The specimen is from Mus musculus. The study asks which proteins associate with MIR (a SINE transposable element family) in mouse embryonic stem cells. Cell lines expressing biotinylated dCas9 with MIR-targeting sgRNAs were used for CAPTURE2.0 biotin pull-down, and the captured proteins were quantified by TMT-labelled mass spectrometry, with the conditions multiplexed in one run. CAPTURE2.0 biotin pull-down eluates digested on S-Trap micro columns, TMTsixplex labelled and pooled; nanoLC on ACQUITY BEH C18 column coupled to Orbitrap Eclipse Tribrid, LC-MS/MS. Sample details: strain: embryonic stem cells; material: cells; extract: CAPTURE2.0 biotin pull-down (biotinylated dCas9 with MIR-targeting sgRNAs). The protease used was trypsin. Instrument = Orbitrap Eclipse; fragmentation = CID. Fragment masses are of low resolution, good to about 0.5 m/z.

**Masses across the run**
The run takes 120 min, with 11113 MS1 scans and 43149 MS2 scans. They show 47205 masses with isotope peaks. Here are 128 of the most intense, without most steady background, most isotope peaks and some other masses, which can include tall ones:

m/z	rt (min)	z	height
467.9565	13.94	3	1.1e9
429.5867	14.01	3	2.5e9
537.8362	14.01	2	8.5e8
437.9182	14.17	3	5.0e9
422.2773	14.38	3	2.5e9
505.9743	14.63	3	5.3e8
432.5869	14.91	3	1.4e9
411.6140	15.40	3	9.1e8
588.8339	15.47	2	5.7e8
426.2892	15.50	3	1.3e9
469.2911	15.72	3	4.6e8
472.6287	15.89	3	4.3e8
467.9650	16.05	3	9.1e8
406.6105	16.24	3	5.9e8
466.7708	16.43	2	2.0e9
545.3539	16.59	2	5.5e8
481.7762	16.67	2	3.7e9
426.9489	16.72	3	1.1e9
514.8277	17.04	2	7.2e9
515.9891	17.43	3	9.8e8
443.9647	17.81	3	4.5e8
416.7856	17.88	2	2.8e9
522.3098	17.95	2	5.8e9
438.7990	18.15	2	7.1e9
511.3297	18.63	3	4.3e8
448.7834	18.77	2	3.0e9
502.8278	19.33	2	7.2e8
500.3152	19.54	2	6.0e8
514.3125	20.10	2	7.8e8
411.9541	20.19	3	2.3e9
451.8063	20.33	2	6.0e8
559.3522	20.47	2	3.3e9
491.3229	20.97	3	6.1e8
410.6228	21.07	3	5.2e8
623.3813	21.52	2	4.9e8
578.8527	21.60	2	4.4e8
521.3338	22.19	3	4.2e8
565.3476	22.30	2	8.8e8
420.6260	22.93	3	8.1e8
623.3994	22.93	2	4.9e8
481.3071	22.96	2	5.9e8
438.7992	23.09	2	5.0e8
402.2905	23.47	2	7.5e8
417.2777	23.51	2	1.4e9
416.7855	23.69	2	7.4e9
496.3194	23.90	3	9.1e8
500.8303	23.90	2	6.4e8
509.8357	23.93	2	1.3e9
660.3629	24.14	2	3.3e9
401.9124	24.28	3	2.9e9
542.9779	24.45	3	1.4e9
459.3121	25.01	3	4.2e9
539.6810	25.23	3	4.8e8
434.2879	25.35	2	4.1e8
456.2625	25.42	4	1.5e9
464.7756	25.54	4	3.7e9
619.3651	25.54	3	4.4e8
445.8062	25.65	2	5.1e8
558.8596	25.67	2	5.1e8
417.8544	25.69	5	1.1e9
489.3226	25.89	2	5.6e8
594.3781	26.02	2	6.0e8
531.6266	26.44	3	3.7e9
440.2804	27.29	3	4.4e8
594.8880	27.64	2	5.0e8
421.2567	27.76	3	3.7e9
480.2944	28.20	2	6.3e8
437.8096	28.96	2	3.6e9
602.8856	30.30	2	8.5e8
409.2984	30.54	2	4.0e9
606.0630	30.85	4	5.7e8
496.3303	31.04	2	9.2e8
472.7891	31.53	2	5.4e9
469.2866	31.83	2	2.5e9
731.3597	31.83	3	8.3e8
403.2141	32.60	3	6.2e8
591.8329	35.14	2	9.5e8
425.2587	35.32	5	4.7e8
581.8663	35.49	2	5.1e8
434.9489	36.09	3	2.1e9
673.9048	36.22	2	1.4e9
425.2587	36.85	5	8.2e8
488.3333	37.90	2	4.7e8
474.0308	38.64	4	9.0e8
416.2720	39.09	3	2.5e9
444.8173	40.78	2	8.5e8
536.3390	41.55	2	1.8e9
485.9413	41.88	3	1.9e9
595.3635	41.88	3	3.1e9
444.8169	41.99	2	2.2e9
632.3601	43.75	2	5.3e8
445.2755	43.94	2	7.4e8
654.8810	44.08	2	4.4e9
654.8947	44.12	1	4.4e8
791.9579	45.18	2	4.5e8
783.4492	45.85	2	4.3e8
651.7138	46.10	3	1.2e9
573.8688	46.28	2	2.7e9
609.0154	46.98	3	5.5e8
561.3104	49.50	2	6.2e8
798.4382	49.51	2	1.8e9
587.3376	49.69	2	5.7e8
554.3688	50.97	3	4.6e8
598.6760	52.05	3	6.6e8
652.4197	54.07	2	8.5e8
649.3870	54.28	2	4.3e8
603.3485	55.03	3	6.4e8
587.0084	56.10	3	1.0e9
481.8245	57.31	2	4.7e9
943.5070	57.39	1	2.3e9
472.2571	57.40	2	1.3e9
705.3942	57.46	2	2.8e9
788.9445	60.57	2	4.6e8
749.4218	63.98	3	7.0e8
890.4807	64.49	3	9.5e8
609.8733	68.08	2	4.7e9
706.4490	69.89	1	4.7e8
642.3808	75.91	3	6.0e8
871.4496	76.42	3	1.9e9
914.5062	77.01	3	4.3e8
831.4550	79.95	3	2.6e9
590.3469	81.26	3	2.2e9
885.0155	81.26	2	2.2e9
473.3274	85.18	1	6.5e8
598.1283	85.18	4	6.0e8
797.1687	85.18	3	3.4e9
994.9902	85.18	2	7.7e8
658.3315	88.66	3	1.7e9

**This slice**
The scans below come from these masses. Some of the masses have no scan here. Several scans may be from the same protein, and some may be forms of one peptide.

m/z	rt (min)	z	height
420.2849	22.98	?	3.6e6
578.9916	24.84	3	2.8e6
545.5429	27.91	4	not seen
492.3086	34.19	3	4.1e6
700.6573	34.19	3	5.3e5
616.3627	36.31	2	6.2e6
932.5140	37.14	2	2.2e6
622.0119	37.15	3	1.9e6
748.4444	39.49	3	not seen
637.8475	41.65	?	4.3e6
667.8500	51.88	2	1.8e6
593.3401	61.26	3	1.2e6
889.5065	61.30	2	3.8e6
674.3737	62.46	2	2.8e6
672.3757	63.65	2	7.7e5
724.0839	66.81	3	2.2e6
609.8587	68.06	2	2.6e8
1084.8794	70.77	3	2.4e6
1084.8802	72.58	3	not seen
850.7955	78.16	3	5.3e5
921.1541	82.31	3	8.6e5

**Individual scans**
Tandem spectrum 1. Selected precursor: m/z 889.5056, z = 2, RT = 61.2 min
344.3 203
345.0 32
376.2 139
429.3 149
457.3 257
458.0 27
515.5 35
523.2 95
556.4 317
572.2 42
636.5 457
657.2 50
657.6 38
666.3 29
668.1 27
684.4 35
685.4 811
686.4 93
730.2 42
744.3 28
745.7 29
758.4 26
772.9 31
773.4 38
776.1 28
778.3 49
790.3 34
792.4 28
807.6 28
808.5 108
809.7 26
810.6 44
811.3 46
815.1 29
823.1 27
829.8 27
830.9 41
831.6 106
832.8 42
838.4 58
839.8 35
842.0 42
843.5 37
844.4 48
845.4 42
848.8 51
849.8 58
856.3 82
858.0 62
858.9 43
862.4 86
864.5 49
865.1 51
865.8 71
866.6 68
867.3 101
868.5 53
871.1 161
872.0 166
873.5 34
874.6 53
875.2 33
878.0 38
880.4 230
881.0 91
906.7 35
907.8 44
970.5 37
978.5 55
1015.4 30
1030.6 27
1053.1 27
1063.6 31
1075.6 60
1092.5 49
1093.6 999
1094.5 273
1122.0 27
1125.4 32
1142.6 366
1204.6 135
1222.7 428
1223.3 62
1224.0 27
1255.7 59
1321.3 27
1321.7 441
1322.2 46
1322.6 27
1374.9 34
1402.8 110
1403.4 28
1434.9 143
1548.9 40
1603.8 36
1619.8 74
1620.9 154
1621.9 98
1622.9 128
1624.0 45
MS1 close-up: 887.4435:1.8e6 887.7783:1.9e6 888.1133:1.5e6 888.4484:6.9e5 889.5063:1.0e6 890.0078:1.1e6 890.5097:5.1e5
Peak assignments:
  376.2 y1 +K[TMT6plex]
  523.2 y2 +F
  636.5 y3 +L
  808.5 y5 +GD
  1093.6 y8 +PTS
  1222.7 y9 +E
  1321.7 y10 +V
  1434.9 y11 +I
  344.3 b1 +[TMT6plex]-N
  457.3 b2 +I
  556.4 b3 +V
  685.4 b4 +E
  970.5 b7 +PTS
  1142.6 b9 +GD
  1255.7 b10 +L
  1402.8 b11 +F
  978.5 y7-H2O
  1075.6 y8-H2O
  1204.6 y9-H2O
  866.6 b6-NH3
  429.3 a2
  880.4 parent-H2O²⁺
  686.4 b4 isotope
  809.7 y5 isotope
  1094.5 y8 isotope
Possible sequences:
1. [TMT6plex]-NIVEPTSGDLFK[TMT6plex] (very high, 99%)
Protein: Proliferation marker protein Ki-67 (Mki67, E9PVX6)

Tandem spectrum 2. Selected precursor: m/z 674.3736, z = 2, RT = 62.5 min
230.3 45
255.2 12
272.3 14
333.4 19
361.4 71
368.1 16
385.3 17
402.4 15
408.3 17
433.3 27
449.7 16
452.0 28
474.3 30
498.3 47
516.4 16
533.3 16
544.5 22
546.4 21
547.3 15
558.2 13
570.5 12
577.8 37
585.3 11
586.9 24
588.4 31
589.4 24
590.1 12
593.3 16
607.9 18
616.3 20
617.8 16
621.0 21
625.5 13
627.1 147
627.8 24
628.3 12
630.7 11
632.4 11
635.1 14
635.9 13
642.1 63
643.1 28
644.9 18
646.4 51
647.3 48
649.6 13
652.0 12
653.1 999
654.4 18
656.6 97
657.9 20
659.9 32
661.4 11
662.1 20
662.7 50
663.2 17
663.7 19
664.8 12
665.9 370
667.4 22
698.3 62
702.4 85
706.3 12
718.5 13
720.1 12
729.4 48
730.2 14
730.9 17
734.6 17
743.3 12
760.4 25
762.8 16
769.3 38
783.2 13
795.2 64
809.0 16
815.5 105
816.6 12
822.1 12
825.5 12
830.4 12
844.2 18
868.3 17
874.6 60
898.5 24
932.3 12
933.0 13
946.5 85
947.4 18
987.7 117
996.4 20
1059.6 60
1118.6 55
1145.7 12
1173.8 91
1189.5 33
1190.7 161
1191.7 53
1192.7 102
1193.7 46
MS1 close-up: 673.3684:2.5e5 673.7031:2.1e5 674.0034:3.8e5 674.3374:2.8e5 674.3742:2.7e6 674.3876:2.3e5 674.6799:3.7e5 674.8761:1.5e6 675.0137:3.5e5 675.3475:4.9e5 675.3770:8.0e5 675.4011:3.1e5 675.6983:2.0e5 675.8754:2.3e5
Peak assignments:
  646.4 y5
  760.4 y6 +N
  874.6 y7 +N
  987.7 y8 +L
  361.4 b1 +[TMT6plex]-M
  474.3 b2 +L
  588.4 b3 +N
  702.4 b4 +N
  815.5 b5 +L
  946.5 b6 +M
  1059.6 b7 +L
  1173.8 b8 +N
  816.6 b5 isotope
  947.4 b6 isotope
Possible sequences:
1. [TMT6plex]-MLNNLMLNR (very high, 99%)
Protein: Proliferation marker protein Ki-67 (Mki67, E9PVX6)

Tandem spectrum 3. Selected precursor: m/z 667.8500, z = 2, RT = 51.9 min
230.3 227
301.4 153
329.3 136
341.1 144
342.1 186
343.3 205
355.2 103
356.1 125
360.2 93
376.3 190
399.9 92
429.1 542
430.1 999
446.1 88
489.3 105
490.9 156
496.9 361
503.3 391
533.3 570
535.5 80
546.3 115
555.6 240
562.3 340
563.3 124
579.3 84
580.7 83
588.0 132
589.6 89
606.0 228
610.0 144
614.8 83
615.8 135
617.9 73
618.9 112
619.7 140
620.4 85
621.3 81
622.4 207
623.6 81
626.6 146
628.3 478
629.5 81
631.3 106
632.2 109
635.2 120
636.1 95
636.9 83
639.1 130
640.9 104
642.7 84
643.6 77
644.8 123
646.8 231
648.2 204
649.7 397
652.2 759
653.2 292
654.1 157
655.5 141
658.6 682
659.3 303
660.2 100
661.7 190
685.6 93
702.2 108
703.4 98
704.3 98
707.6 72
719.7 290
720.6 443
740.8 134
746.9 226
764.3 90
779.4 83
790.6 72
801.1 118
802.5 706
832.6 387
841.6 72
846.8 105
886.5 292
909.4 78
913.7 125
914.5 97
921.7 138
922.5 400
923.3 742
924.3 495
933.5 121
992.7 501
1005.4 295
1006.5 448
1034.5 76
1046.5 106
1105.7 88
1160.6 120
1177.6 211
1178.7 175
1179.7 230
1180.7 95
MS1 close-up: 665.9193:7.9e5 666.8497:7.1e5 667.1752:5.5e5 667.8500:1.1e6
Peak assignments:
  533.3 y4
  648.2 y5 +D
  832.6 y7 +LA
  1034.5 y9 +SD
  301.4 b1 +[TMT6plex]-A
  503.3 b3 +SD
  802.5 b6 +LAD
  933.5 b7 +M
  1046.5 b8 +I
  1160.6 b9 +N
  631.3 y5-NH3
  360.2 a2 or y6²⁺
  658.6 parent-H2O²⁺
Possible sequences:
1. [TMT6plex]-ASDLADMINR (very high, 99%)
Protein: DNA ligase 3 (Lig3, P97386)

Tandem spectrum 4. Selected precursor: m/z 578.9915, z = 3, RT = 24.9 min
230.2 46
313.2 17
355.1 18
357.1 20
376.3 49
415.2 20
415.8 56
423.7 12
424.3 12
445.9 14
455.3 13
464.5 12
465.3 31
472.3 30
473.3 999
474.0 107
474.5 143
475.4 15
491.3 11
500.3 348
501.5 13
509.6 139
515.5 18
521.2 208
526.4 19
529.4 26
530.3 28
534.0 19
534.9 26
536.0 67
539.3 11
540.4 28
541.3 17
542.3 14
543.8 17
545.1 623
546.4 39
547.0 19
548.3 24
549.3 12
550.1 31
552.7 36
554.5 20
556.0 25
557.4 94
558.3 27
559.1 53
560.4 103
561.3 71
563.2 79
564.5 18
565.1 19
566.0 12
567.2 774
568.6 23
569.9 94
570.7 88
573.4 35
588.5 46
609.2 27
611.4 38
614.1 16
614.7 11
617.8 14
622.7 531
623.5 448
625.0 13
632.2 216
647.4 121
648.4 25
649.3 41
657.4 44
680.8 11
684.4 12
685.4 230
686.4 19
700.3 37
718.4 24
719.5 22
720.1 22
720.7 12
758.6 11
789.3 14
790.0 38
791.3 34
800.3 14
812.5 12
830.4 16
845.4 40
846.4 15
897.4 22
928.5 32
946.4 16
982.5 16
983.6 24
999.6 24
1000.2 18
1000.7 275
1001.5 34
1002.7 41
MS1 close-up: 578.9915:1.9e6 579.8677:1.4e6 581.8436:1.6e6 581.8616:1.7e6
Peak assignments:
  473.3 y2 +PK[TMT6plex]
  560.4 y3 +S
  647.4 y4 +S
  548.3 b4
  649.3 b5 +T
  845.4 b7 +PV
  474.0 b8²⁺ +T
  509.6 b9²⁺ +A
  545.1 b10²⁺ +A
  632.2 b12²⁺ +SS
  530.3 b4-H2O
  500.3 b9-H2O²⁺
  622.7 b12-H2O²⁺
  549.3 b4 isotope
  648.4 y4 isotope
  846.4 b7 isotope
Possible sequences:
1. [TMT6plex]-SSGSTPVTAASSPK[TMT6plex] (very high, 99%)
Protein: Proliferation marker protein Ki-67 (Mki67, E9PVX6)

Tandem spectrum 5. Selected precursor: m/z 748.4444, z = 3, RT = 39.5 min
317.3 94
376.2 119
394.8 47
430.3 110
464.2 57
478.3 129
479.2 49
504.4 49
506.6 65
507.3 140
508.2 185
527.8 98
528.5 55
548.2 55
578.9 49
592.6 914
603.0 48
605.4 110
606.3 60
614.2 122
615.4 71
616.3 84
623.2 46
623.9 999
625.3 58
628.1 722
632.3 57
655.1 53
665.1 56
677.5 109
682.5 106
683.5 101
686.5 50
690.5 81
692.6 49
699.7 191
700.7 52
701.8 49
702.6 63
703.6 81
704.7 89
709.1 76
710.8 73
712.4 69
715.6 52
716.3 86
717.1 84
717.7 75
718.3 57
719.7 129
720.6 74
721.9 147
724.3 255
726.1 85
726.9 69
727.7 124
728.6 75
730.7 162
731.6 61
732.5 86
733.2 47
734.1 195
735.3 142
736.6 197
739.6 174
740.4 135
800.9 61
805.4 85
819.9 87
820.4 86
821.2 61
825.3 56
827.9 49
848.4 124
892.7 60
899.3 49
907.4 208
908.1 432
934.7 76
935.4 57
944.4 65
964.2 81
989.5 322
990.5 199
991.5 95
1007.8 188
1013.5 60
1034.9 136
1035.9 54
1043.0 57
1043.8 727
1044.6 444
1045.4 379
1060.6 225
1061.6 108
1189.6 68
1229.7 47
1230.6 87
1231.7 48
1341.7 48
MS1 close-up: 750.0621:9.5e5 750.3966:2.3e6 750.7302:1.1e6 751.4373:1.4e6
Peak assignments:
  376.2 y1 +K[TMT6plex]
  504.4 y2 +Q
  605.4 y3 +T
  734.1 y4 +E
  805.4 y5 +A
  989.5 y7 +PS
  1060.6 y8 +A
  1189.6 y9 +E
  907.4 y13²⁺
  964.2 y14²⁺ +I
  317.3 b1 +[TMT6plex]-S
  430.3 b2 +I
  478.3 b5²⁺ +PAK[TMT6plex]
  527.8 b6²⁺ +V
  592.6 b7²⁺ +E
  628.1 b8²⁺ +A
  819.9 b12²⁺
  934.7 b14²⁺ +TQ
  716.3 y4-H2O
  990.5 y7 isotope
  1061.6 y8 isotope
Possible sequences:
1. [TMT6plex]-SIPAK[TMT6plex]VEAPSAETQK[TMT6plex] (very high, 99%)
Protein: Proliferation marker protein Ki-67 (Mki67, E9PVX6)

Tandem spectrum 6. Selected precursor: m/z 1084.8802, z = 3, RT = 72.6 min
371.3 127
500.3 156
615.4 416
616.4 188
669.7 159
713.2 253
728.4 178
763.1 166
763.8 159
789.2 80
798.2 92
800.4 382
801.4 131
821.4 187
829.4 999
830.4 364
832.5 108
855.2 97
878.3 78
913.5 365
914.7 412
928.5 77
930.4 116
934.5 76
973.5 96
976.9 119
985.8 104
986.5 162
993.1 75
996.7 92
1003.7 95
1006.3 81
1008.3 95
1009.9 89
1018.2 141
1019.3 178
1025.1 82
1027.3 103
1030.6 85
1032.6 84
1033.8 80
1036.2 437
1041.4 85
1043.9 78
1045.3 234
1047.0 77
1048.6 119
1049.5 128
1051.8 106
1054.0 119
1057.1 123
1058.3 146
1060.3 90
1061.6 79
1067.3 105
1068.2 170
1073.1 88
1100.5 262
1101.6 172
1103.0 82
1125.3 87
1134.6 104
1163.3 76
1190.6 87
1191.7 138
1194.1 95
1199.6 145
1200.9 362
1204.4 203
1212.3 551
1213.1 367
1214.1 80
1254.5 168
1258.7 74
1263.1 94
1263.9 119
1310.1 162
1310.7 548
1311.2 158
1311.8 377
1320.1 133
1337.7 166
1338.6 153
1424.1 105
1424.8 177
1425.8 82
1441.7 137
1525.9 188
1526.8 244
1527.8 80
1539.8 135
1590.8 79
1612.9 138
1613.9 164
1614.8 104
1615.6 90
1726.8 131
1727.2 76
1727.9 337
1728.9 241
Peak assignments:
  371.3 y3 +PVR
  500.3 y4 +E
  615.4 y5 +D
  728.4 y6 +I
  829.4 y7 +T
  928.5 y8 +V
  1100.5 y10 +N[Deamidated]G
  1199.6 y11 +V
  1525.9 y14 +PTQ
  763.8 y14²⁺
  914.7 y17²⁺ +STN
  800.4 b5
  913.5 b6 +L
  1190.6 b8 +YN
  1337.7 b9 +F
  1424.8 b10 +S
  1612.9 b12 +ST
  1726.8 b13 +N
  1027.3 b16²⁺ +PTQ
  1212.3 b20²⁺
  855.2 b13-H2O²⁺
  1018.2 b16-H2O²⁺
  1125.3 b18-H2O²⁺
  801.4 b5 isotope
  830.4 y7 isotope
  1101.6 y10 isotope
  1338.6 b9 isotope
  1425.8 b10 isotope
  1613.9 b12 isotope
Possible sequences:
1. [TMT6plex]-EQEAILYNFSSTNPTQVN[Deamidated]GVTIDEPVR picked at isotope +1 (high, 90%)
Protein: Proliferation marker protein Ki-67 (Mki67, E9PVX6)

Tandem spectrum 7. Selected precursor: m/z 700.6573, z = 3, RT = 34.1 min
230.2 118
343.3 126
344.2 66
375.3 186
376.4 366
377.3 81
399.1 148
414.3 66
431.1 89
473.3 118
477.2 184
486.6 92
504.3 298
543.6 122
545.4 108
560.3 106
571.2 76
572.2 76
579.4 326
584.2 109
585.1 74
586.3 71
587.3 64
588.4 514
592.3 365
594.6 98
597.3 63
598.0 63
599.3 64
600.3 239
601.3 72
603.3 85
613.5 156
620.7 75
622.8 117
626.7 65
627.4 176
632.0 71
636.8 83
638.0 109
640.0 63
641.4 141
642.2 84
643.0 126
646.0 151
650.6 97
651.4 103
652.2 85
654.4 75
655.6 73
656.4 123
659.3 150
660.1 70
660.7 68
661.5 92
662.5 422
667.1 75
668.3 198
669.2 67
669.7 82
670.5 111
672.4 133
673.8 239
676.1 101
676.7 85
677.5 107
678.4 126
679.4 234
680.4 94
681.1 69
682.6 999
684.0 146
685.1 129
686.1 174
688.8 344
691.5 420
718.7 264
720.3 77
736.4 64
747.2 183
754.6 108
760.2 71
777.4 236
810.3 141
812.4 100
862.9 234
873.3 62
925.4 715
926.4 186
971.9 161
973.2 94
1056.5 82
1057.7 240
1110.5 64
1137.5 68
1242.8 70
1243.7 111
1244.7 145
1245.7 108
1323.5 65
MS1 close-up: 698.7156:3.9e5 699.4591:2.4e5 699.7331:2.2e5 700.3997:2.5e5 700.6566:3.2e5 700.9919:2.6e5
Peak assignments:
  376.4 y1 +K[TMT6plex]
  477.2 y2 +T
  592.3 y3 +D
  720.3 y4 +Q
  777.4 y5 +G
  588.4 y9²⁺
  646.0 y10²⁺ +D
  579.4 b3 +[TMT6plex]-DSF
  810.3 b5 +C[Carbamidomethyl]A
  925.4 b6 +D
  1137.5 b8 +PD
  598.0 b9²⁺ +G
  1323.5 b10 +E
  662.5 b10²⁺
  812.4 b13²⁺ +GQD
  862.9 b14²⁺ +T
  414.3 b2-H2O
  560.3 b8-H2O²⁺
  377.3 y1 isotope
  926.4 b6 isotope
Possible sequences:
1. [TMT6plex]-DSFC[Carbamidomethyl]ADPDGEGQDTK[TMT6plex] (very high, 99%)
Protein: Proliferation marker protein Ki-67 (Mki67, E9PVX6)

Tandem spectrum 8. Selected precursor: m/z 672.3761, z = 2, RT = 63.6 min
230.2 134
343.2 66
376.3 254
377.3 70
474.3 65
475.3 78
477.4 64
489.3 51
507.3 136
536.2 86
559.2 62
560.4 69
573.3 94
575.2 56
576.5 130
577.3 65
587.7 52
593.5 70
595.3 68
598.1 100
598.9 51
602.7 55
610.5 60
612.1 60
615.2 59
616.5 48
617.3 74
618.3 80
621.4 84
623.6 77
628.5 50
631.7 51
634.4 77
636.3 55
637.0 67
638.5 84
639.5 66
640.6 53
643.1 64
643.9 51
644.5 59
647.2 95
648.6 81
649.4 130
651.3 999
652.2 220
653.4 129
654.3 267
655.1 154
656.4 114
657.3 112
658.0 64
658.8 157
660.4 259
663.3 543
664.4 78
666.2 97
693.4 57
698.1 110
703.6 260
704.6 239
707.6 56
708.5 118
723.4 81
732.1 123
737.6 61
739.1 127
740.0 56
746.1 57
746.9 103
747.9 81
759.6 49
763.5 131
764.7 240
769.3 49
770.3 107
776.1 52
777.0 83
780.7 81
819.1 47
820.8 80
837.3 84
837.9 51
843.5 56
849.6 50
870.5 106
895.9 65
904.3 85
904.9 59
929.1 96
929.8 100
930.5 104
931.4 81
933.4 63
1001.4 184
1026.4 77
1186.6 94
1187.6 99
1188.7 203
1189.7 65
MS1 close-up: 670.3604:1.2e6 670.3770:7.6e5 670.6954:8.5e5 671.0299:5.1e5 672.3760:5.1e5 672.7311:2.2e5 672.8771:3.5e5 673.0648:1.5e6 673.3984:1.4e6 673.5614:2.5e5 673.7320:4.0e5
Peak assignments:
  376.3 y1 +K[TMT6plex]
  507.3 y2 +M
  636.3 y3 +E
  723.4 y4 +S
  870.5 y5 +F
  1001.4 y6 +M
  343.2 b1 +[TMT6plex]-I
  474.3 b2 +M
  621.4 b3 +F
  708.5 b4 +S
  837.3 b5 +E
  489.3 y2-H2O
  618.3 y3-H2O
  593.5 a3
  663.3 parent-H2O²⁺
  377.3 y1 isotope
Possible sequences:
1. [TMT6plex]-IMFSEMK[TMT6plex] (high, 90%)
Protein: DNA ligase 3 (Lig3, P97386) (or a close relative)

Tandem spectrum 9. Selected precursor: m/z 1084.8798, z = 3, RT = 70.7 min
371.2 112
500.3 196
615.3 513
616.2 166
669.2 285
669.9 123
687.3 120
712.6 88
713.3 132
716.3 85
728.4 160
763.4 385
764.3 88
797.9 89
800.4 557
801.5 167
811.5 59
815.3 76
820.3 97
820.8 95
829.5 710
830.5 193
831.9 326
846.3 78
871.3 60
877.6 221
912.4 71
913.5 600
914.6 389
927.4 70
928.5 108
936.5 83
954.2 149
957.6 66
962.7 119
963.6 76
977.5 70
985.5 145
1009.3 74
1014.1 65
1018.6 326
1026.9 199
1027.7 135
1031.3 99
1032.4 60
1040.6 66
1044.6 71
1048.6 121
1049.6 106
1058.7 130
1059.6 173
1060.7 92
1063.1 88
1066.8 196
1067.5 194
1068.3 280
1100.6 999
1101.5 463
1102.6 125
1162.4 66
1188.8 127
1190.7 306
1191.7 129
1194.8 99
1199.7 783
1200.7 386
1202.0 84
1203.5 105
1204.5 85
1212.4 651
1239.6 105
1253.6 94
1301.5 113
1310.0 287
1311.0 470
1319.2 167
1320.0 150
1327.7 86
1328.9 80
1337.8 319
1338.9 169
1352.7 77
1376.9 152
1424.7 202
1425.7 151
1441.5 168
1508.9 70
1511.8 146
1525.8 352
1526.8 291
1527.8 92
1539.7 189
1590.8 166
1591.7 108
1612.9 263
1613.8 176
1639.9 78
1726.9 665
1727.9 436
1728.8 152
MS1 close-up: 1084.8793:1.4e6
Peak assignments:
  371.2 y3 +PVR
  500.3 y4 +E
  615.3 y5 +D
  728.4 y6 +I
  829.5 y7 +T
  928.5 y8 +V
  985.5 y9 +G
  1100.6 y10 +N[Deamidated]
  1199.7 y11 +V
  1327.7 y12 +Q
  1525.8 y14 +PT
  763.4 y14²⁺
  1639.9 y15 +N
  871.3 y16²⁺ +T
  687.3 b4
  800.4 b5 +I
  913.5 b6 +L
  1190.7 b8 +YN
  1337.8 b9 +F
  1424.7 b10 +S
  1511.8 b11 +S
  1612.9 b12 +T
  1726.9 b13 +N
  912.4 b14²⁺ +P
  1026.9 b16²⁺ +TQ
  1212.4 b20²⁺
  1376.9 b23²⁺ +TID
  1441.5 b24²⁺ +E
  1058.7 b7-H2O
  1059.6 b7-NH3
  954.2 b15-H2O²⁺
  1067.5 b17-H2O²⁺
  1253.6 b21-H2O²⁺
  1048.6 a7
  1319.2 b22²⁺ or y24²⁺
  616.2 y5 isotope
  801.5 b5 isotope
  830.5 y7 isotope
  1060.7 b7-NH3 isotope
  1101.5 y10 isotope
  1191.7 b8 isotope
  1200.7 y11 isotope
  1328.9 y12 isotope
  1338.9 b9 isotope
  1425.7 b10 isotope
  1526.8 y14 isotope
  1613.8 b12 isotope
  1727.9 b13 isotope
Possible sequences:
1. [TMT6plex]-EQEAILYNFSSTNPTQVN[Deamidated]GVTIDEPVR picked at isotope +1 (high, 90%)
Protein: Proliferation marker protein Ki-67 (Mki67, E9PVX6)

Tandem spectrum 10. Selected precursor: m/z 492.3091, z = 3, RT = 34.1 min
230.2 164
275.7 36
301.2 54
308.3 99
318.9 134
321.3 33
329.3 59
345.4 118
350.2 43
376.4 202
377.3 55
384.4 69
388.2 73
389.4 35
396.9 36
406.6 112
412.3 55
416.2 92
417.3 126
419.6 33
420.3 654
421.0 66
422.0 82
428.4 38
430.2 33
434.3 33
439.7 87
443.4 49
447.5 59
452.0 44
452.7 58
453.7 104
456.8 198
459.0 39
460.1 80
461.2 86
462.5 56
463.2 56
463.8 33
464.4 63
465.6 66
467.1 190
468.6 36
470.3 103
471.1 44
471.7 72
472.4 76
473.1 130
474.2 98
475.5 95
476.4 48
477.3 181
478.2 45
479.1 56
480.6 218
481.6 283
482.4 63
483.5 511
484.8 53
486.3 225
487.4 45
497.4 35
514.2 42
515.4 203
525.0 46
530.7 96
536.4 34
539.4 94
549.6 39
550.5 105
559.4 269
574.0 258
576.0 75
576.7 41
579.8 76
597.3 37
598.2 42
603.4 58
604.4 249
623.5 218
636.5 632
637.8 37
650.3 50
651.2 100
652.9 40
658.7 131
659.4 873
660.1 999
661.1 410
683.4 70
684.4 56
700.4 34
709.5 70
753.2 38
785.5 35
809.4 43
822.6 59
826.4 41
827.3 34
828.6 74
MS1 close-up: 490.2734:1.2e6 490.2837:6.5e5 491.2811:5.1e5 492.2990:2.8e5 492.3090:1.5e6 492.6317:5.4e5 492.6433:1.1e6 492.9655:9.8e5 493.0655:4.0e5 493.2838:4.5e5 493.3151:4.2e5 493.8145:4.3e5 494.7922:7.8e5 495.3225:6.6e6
Peak assignments:
  376.4 y1 +K[TMT6plex]
  539.4 y2 +Y
  636.5 y3 +P
  318.9 y3²⁺
  530.7 y7²⁺
  574.0 y8²⁺ +S
  329.3 b1 +[TMT6plex]-V
  416.2 b2 +S
  515.4 b3 +V
  683.4 b5 +PA
  420.3 b6²⁺ +R
  550.5 b8²⁺ +PY
  460.1 b7-H2O²⁺
  377.3 y1 isotope
Possible sequences:
1. [TMT6plex]-VSVPARPYK[TMT6plex] (very high, 99%)
Protein: Proliferation marker protein Ki-67 (Mki67, E9PVX6)

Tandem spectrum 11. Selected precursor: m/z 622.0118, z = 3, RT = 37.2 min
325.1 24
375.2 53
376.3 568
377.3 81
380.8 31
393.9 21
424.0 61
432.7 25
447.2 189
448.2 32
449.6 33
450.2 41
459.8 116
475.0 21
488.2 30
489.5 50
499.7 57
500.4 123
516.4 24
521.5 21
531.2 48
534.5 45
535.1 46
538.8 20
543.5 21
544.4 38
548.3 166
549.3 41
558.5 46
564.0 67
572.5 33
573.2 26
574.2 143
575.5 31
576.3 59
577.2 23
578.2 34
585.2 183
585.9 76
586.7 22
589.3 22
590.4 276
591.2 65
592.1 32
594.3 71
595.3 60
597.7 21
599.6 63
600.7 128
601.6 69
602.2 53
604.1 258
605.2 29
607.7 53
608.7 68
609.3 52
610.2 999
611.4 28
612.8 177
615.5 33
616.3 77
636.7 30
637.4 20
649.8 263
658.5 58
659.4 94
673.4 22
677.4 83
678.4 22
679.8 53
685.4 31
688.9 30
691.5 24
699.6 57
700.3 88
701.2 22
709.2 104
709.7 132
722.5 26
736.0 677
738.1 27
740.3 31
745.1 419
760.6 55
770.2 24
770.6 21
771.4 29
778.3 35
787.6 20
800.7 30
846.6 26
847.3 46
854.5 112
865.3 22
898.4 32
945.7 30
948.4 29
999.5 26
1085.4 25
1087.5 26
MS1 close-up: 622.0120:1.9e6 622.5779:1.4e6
Peak assignments:
  376.3 y1 +K[TMT6plex]
  447.2 y2 +A
  548.3 y3 +T
  677.4 y4 +E
  574.2 b4
  898.4 b7 +PVQ
  999.5 b8 +T
  500.4 b8²⁺
  709.7 b12²⁺
  745.1 b13²⁺ +A
  585.2 b10-H2O²⁺
  649.8 b11-H2O²⁺
  700.3 b12-H2O²⁺
  736.0 b13-H2O²⁺
  377.3 y1 isotope
  448.2 y2 isotope
  549.3 y3 isotope
  678.4 y4 isotope
Possible sequences:
1. [TMT6plex]-GGMVPVQTSTETAK[TMT6plex] (very high, 99%)
Protein: Proliferation marker protein Ki-67 (Mki67, E9PVX6)

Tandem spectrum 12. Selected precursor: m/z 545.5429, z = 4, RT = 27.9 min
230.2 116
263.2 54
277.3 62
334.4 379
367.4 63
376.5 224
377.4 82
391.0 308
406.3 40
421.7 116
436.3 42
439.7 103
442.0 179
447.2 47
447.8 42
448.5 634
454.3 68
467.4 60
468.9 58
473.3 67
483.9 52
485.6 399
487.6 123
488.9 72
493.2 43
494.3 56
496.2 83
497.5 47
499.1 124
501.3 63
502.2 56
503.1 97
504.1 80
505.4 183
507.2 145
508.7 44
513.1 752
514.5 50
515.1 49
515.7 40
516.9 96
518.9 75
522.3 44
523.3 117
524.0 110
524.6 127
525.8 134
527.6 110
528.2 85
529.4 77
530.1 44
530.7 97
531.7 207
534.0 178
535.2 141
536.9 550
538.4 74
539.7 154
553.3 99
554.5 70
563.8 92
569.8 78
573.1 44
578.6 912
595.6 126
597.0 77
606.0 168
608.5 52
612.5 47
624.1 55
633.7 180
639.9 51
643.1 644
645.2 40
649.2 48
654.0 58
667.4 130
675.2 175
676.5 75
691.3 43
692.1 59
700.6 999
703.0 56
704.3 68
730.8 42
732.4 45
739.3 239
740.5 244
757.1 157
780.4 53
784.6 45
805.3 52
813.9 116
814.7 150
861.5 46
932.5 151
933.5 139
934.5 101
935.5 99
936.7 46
Peak assignments:
  612.5 y3 +VHK[TMT6plex]
  485.6 y7²⁺
  578.6 y9²⁺ +GE
  643.1 y10²⁺ +E
  700.6 y11²⁺ +D
  757.1 y12²⁺ +L
  813.9 y13²⁺ +N
  454.3 b2 +[TMT6plex]-HS
  553.3 b3 +V
  667.4 b4 +N
  334.4 b4²⁺
  780.4 b5 +L
  391.0 b5²⁺
  448.5 b6²⁺ +D
  606.0 b9²⁺ +EGE
  513.1 b7²⁺ or y2
Possible sequences:
1. [TMT6plex]-HSVNLDEGESAQAVHK[TMT6plex] (very high, 99%)
Protein: Proliferation marker protein Ki-67 (Mki67, E9PVX6)

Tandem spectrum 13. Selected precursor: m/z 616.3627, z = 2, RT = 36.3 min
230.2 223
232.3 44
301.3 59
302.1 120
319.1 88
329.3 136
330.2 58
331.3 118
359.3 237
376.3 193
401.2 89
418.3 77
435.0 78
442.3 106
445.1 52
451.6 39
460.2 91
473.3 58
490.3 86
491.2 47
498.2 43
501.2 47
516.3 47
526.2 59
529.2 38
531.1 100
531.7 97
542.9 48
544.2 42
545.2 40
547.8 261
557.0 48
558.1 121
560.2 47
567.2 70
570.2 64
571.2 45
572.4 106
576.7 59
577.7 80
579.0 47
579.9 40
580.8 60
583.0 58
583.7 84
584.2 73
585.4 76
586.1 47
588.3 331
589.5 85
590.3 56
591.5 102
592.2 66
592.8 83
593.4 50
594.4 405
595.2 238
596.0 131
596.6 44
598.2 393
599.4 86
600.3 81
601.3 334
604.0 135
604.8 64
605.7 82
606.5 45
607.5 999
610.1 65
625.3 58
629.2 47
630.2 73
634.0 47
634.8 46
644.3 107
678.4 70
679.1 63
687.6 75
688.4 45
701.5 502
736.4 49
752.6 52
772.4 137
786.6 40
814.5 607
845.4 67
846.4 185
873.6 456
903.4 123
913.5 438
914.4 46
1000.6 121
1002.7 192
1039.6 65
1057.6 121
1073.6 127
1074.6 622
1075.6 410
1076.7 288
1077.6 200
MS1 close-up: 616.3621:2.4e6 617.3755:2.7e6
Peak assignments:
  232.3 y2 +GR
  319.1 y3 +S
  418.3 y4 +V
  644.3 y6 +LL
  772.4 y7 +Q
  873.6 y8 +T
  359.3 b1 +[TMT6plex]-E
  460.2 b2 +T
  588.3 b3 +Q
  701.5 b4 +L
  814.5 b5 +L
  913.5 b6 +V
  1000.6 b7 +S
  1057.6 b8 +G
  302.1 y3-NH3
  401.2 y4-NH3
  442.3 b2-H2O
  570.2 b3-H2O
  1039.6 b8-H2O
  331.3 a1
  607.5 parent-H2O²⁺
  914.4 b6 isotope
Possible sequences:
1. [TMT6plex]-ETQLLVSGR (very high, 99%)
Protein: Proliferation marker protein Ki-67 (Mki67, E9PVX6)

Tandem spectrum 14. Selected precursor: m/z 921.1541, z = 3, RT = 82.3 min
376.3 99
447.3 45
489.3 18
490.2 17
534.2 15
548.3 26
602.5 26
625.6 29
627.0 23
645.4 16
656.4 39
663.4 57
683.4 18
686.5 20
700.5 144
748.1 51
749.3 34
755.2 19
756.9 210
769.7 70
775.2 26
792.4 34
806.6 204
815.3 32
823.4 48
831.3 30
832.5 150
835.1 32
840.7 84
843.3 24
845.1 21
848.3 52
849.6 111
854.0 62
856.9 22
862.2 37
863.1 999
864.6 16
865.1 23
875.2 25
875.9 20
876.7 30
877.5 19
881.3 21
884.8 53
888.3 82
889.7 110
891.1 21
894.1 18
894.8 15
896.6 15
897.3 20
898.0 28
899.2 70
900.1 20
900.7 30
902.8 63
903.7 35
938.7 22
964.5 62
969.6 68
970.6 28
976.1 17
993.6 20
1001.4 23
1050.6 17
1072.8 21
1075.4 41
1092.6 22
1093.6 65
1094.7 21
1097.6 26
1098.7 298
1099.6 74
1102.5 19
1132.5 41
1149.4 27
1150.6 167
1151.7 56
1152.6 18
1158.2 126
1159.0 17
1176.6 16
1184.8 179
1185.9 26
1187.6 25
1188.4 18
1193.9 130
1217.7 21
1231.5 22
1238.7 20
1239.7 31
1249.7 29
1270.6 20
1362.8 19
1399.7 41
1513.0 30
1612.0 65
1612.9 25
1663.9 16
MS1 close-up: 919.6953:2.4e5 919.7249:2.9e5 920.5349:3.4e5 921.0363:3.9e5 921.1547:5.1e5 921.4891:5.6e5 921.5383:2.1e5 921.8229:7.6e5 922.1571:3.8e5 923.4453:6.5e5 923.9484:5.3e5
Peak assignments:
  376.3 y1 +K[TMT6plex]
  447.3 y2 +A
  548.3 y3 +T
  663.4 y4 +D
  792.4 y5 +E
  849.6 y6 +G
  964.5 y7 +D
  1093.6 y8 +E
  1150.6 y9 +G
  1249.7 y10 +V
  1362.8 y11 +L
  1663.9 y14 +PGF
  832.5 y14²⁺
  840.7 b6
  969.6 b7 +E
  1098.7 b8 +E
  1399.7 b11 +PGF
  700.5 b11²⁺
  1513.0 b12 +L
  756.9 b12²⁺
  1612.0 b13 +V
  806.6 b13²⁺
  835.1 b14²⁺ +G
  1193.9 b21²⁺
  1184.8 b21-H2O²⁺
  888.3 y15-H2O²⁺ or y15-NH3²⁺
  970.6 b7 isotope
  1094.7 y8 isotope
  1099.6 b8 isotope
  1151.7 y9 isotope
  1612.9 b13 isotope
Possible sequences:
1. [TMT6plex]-AELLLAEEPGFLVGEDGEDTAK[TMT6plex] (very high, 99%)
Protein: WD repeat-containing protein 46 (Wdr46, Q9Z0H1)

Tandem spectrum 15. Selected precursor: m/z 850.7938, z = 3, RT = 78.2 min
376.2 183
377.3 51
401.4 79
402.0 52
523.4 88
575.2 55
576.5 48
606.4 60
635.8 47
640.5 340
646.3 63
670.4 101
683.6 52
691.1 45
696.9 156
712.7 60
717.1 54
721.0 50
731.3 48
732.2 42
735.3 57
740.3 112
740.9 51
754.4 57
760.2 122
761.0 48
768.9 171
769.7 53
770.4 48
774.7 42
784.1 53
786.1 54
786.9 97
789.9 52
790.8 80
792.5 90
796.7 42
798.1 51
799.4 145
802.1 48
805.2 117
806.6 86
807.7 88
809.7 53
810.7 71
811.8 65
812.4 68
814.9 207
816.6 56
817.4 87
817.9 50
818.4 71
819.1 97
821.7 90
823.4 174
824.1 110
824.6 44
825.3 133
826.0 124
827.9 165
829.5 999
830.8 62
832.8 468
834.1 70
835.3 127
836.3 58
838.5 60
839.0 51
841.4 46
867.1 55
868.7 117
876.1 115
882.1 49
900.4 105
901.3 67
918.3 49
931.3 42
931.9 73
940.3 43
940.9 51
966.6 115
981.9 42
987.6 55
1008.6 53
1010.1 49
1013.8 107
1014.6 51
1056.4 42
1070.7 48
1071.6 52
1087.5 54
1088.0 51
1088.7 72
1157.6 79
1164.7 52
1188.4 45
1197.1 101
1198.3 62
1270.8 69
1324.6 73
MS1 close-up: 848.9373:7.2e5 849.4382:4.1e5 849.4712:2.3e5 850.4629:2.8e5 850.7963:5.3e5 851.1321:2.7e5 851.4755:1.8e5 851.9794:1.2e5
Peak assignments:
  376.2 y1 +K[TMT6plex]
  523.4 y2 +F
  670.4 y3 +M[Oxidation]
  799.4 y4 +E
  900.4 y5 +T
  1157.6 y8 +SGL
  1270.8 y9 +L
  635.8 y9²⁺
  981.9 y15²⁺
  1164.7 b6
  640.5 b7²⁺ +D
  696.9 b8²⁺ +L
  740.3 b9²⁺ +S
  768.9 b10²⁺ +G
  825.3 b11²⁺ +L
  876.1 b12²⁺ +T
  792.5 y12-H2O²⁺
  377.3 y1 isotope
  901.3 y5 isotope
Possible sequences:
1. [TMT6plex]-K[TMT6plex]VDFSEDLSGLTEM[Oxidation]FK[TMT6plex] picked at isotope +1 (very high, 99%)
Protein: Proliferation marker protein Ki-67 (Mki67, E9PVX6)

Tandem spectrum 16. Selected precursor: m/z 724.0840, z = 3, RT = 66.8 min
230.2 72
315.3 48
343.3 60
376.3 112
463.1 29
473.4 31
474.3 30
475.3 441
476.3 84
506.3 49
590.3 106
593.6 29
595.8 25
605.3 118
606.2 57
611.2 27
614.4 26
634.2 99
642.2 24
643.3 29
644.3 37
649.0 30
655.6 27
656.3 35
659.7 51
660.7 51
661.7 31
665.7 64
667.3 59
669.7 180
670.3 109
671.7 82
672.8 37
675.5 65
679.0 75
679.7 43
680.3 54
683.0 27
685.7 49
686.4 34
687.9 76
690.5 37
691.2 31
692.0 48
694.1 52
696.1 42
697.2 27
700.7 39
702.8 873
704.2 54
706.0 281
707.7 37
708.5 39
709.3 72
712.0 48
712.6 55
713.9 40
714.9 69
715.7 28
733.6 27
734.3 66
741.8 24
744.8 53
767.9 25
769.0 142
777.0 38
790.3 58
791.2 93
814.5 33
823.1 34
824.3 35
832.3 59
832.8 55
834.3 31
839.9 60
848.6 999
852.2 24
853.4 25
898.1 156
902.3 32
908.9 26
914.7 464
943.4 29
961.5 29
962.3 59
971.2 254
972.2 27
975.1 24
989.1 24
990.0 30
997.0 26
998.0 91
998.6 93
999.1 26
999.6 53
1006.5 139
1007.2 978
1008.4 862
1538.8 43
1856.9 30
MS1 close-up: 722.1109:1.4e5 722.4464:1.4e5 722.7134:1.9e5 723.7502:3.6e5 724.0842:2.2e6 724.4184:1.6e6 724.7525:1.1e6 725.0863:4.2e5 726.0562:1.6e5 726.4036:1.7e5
Peak assignments:
  376.3 y1 +K[TMT6plex]
  475.3 y2 +V
  590.3 y3 +D
  961.5 y6 +EEL
  769.0 y9²⁺ +SMK[TMT6plex]
  914.7 y11²⁺ +YQ
  343.3 b1 +[TMT6plex]-L
  506.3 b2 +Y
  634.2 b3 +Q
  605.3 b6²⁺ +SMK[TMT6plex]
  669.7 b7²⁺ +E
  791.2 b9²⁺ +EL
  848.6 b10²⁺ +D
  898.1 b11²⁺ +V
  686.4 y4-NH3
  814.5 y5-H2O
  476.3 y2 isotope
Possible sequences:
1. [TMT6plex]-LYQSMK[TMT6plex]EELDVK[TMT6plex] (very high, 99%)
Protein: Proliferation marker protein Ki-67 (Mki67, E9PVX6)

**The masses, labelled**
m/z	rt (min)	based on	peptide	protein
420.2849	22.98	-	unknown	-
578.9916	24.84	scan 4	[TMT6plex]-SSGSTPVTAASSPK[TMT6plex]	Mki67
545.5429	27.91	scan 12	[TMT6plex]-HSVNLDEGESAQAVHK[TMT6plex]	Mki67
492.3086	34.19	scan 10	[TMT6plex]-VSVPARPYK[TMT6plex]	Mki67
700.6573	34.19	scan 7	[TMT6plex]-DSFC[Carbamidomethyl]ADPDGEGQDTK[TMT6plex]	Mki67
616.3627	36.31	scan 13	[TMT6plex]-ETQLLVSGR	Mki67
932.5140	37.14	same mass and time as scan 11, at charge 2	[TMT6plex]-GGMVPVQTSTETAK[TMT6plex]	Mki67
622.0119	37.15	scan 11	[TMT6plex]-GGMVPVQTSTETAK[TMT6plex]	Mki67
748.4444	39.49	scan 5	[TMT6plex]-SIPAK[TMT6plex]VEAPSAETQK[TMT6plex]	Mki67
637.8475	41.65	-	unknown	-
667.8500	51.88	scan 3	[TMT6plex]-ASDLADMINR	Lig3
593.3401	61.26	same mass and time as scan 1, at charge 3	[TMT6plex]-NIVEPTSGDLFK[TMT6plex]	Mki67
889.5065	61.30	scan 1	[TMT6plex]-NIVEPTSGDLFK[TMT6plex]	Mki67
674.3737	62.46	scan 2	[TMT6plex]-MLNNLMLNR	Mki67
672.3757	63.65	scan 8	[TMT6plex]-IMFSEMK[TMT6plex]	Lig3 (or a close relative)
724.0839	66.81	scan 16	[TMT6plex]-LYQSMK[TMT6plex]EELDVK[TMT6plex]	Mki67
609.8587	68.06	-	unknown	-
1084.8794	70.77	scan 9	[TMT6plex]-EQEAILYNFSSTNPTQVN[Deamidated]GVTIDEPVR picked at isotope +1	Mki67
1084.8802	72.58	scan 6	[TMT6plex]-EQEAILYNFSSTNPTQVN[Deamidated]GVTIDEPVR picked at isotope +1	Mki67
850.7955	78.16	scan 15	[TMT6plex]-K[TMT6plex]VDFSEDLSGLTEM[Oxidation]FK[TMT6plex] picked at isotope +1	Mki67
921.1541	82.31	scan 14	[TMT6plex]-AELLLAEEPGFLVGEDGEDTAK[TMT6plex]	Wdr46

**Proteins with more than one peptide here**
- Scans 1, 2, 4, 5, 6, 7, 9, 10, 11, 12, 13, 15 and 16: 12 peptides of Proliferation marker protein Ki-67 (Mki67, E9PVX6). These scans cover residues 55-81, 127-141, 187-198, 231-242, 263-271, 276-289, 300-313, 336-351, 387-401 and 667-700 of its 3177 residues.
- Scans 3 and 8: 2 peptides of DNA ligase 3 (Lig3, P97386). These scans cover residues 633-639 and 644-653 of its 1015 residues. 1 of the peptides could also come from a close relative.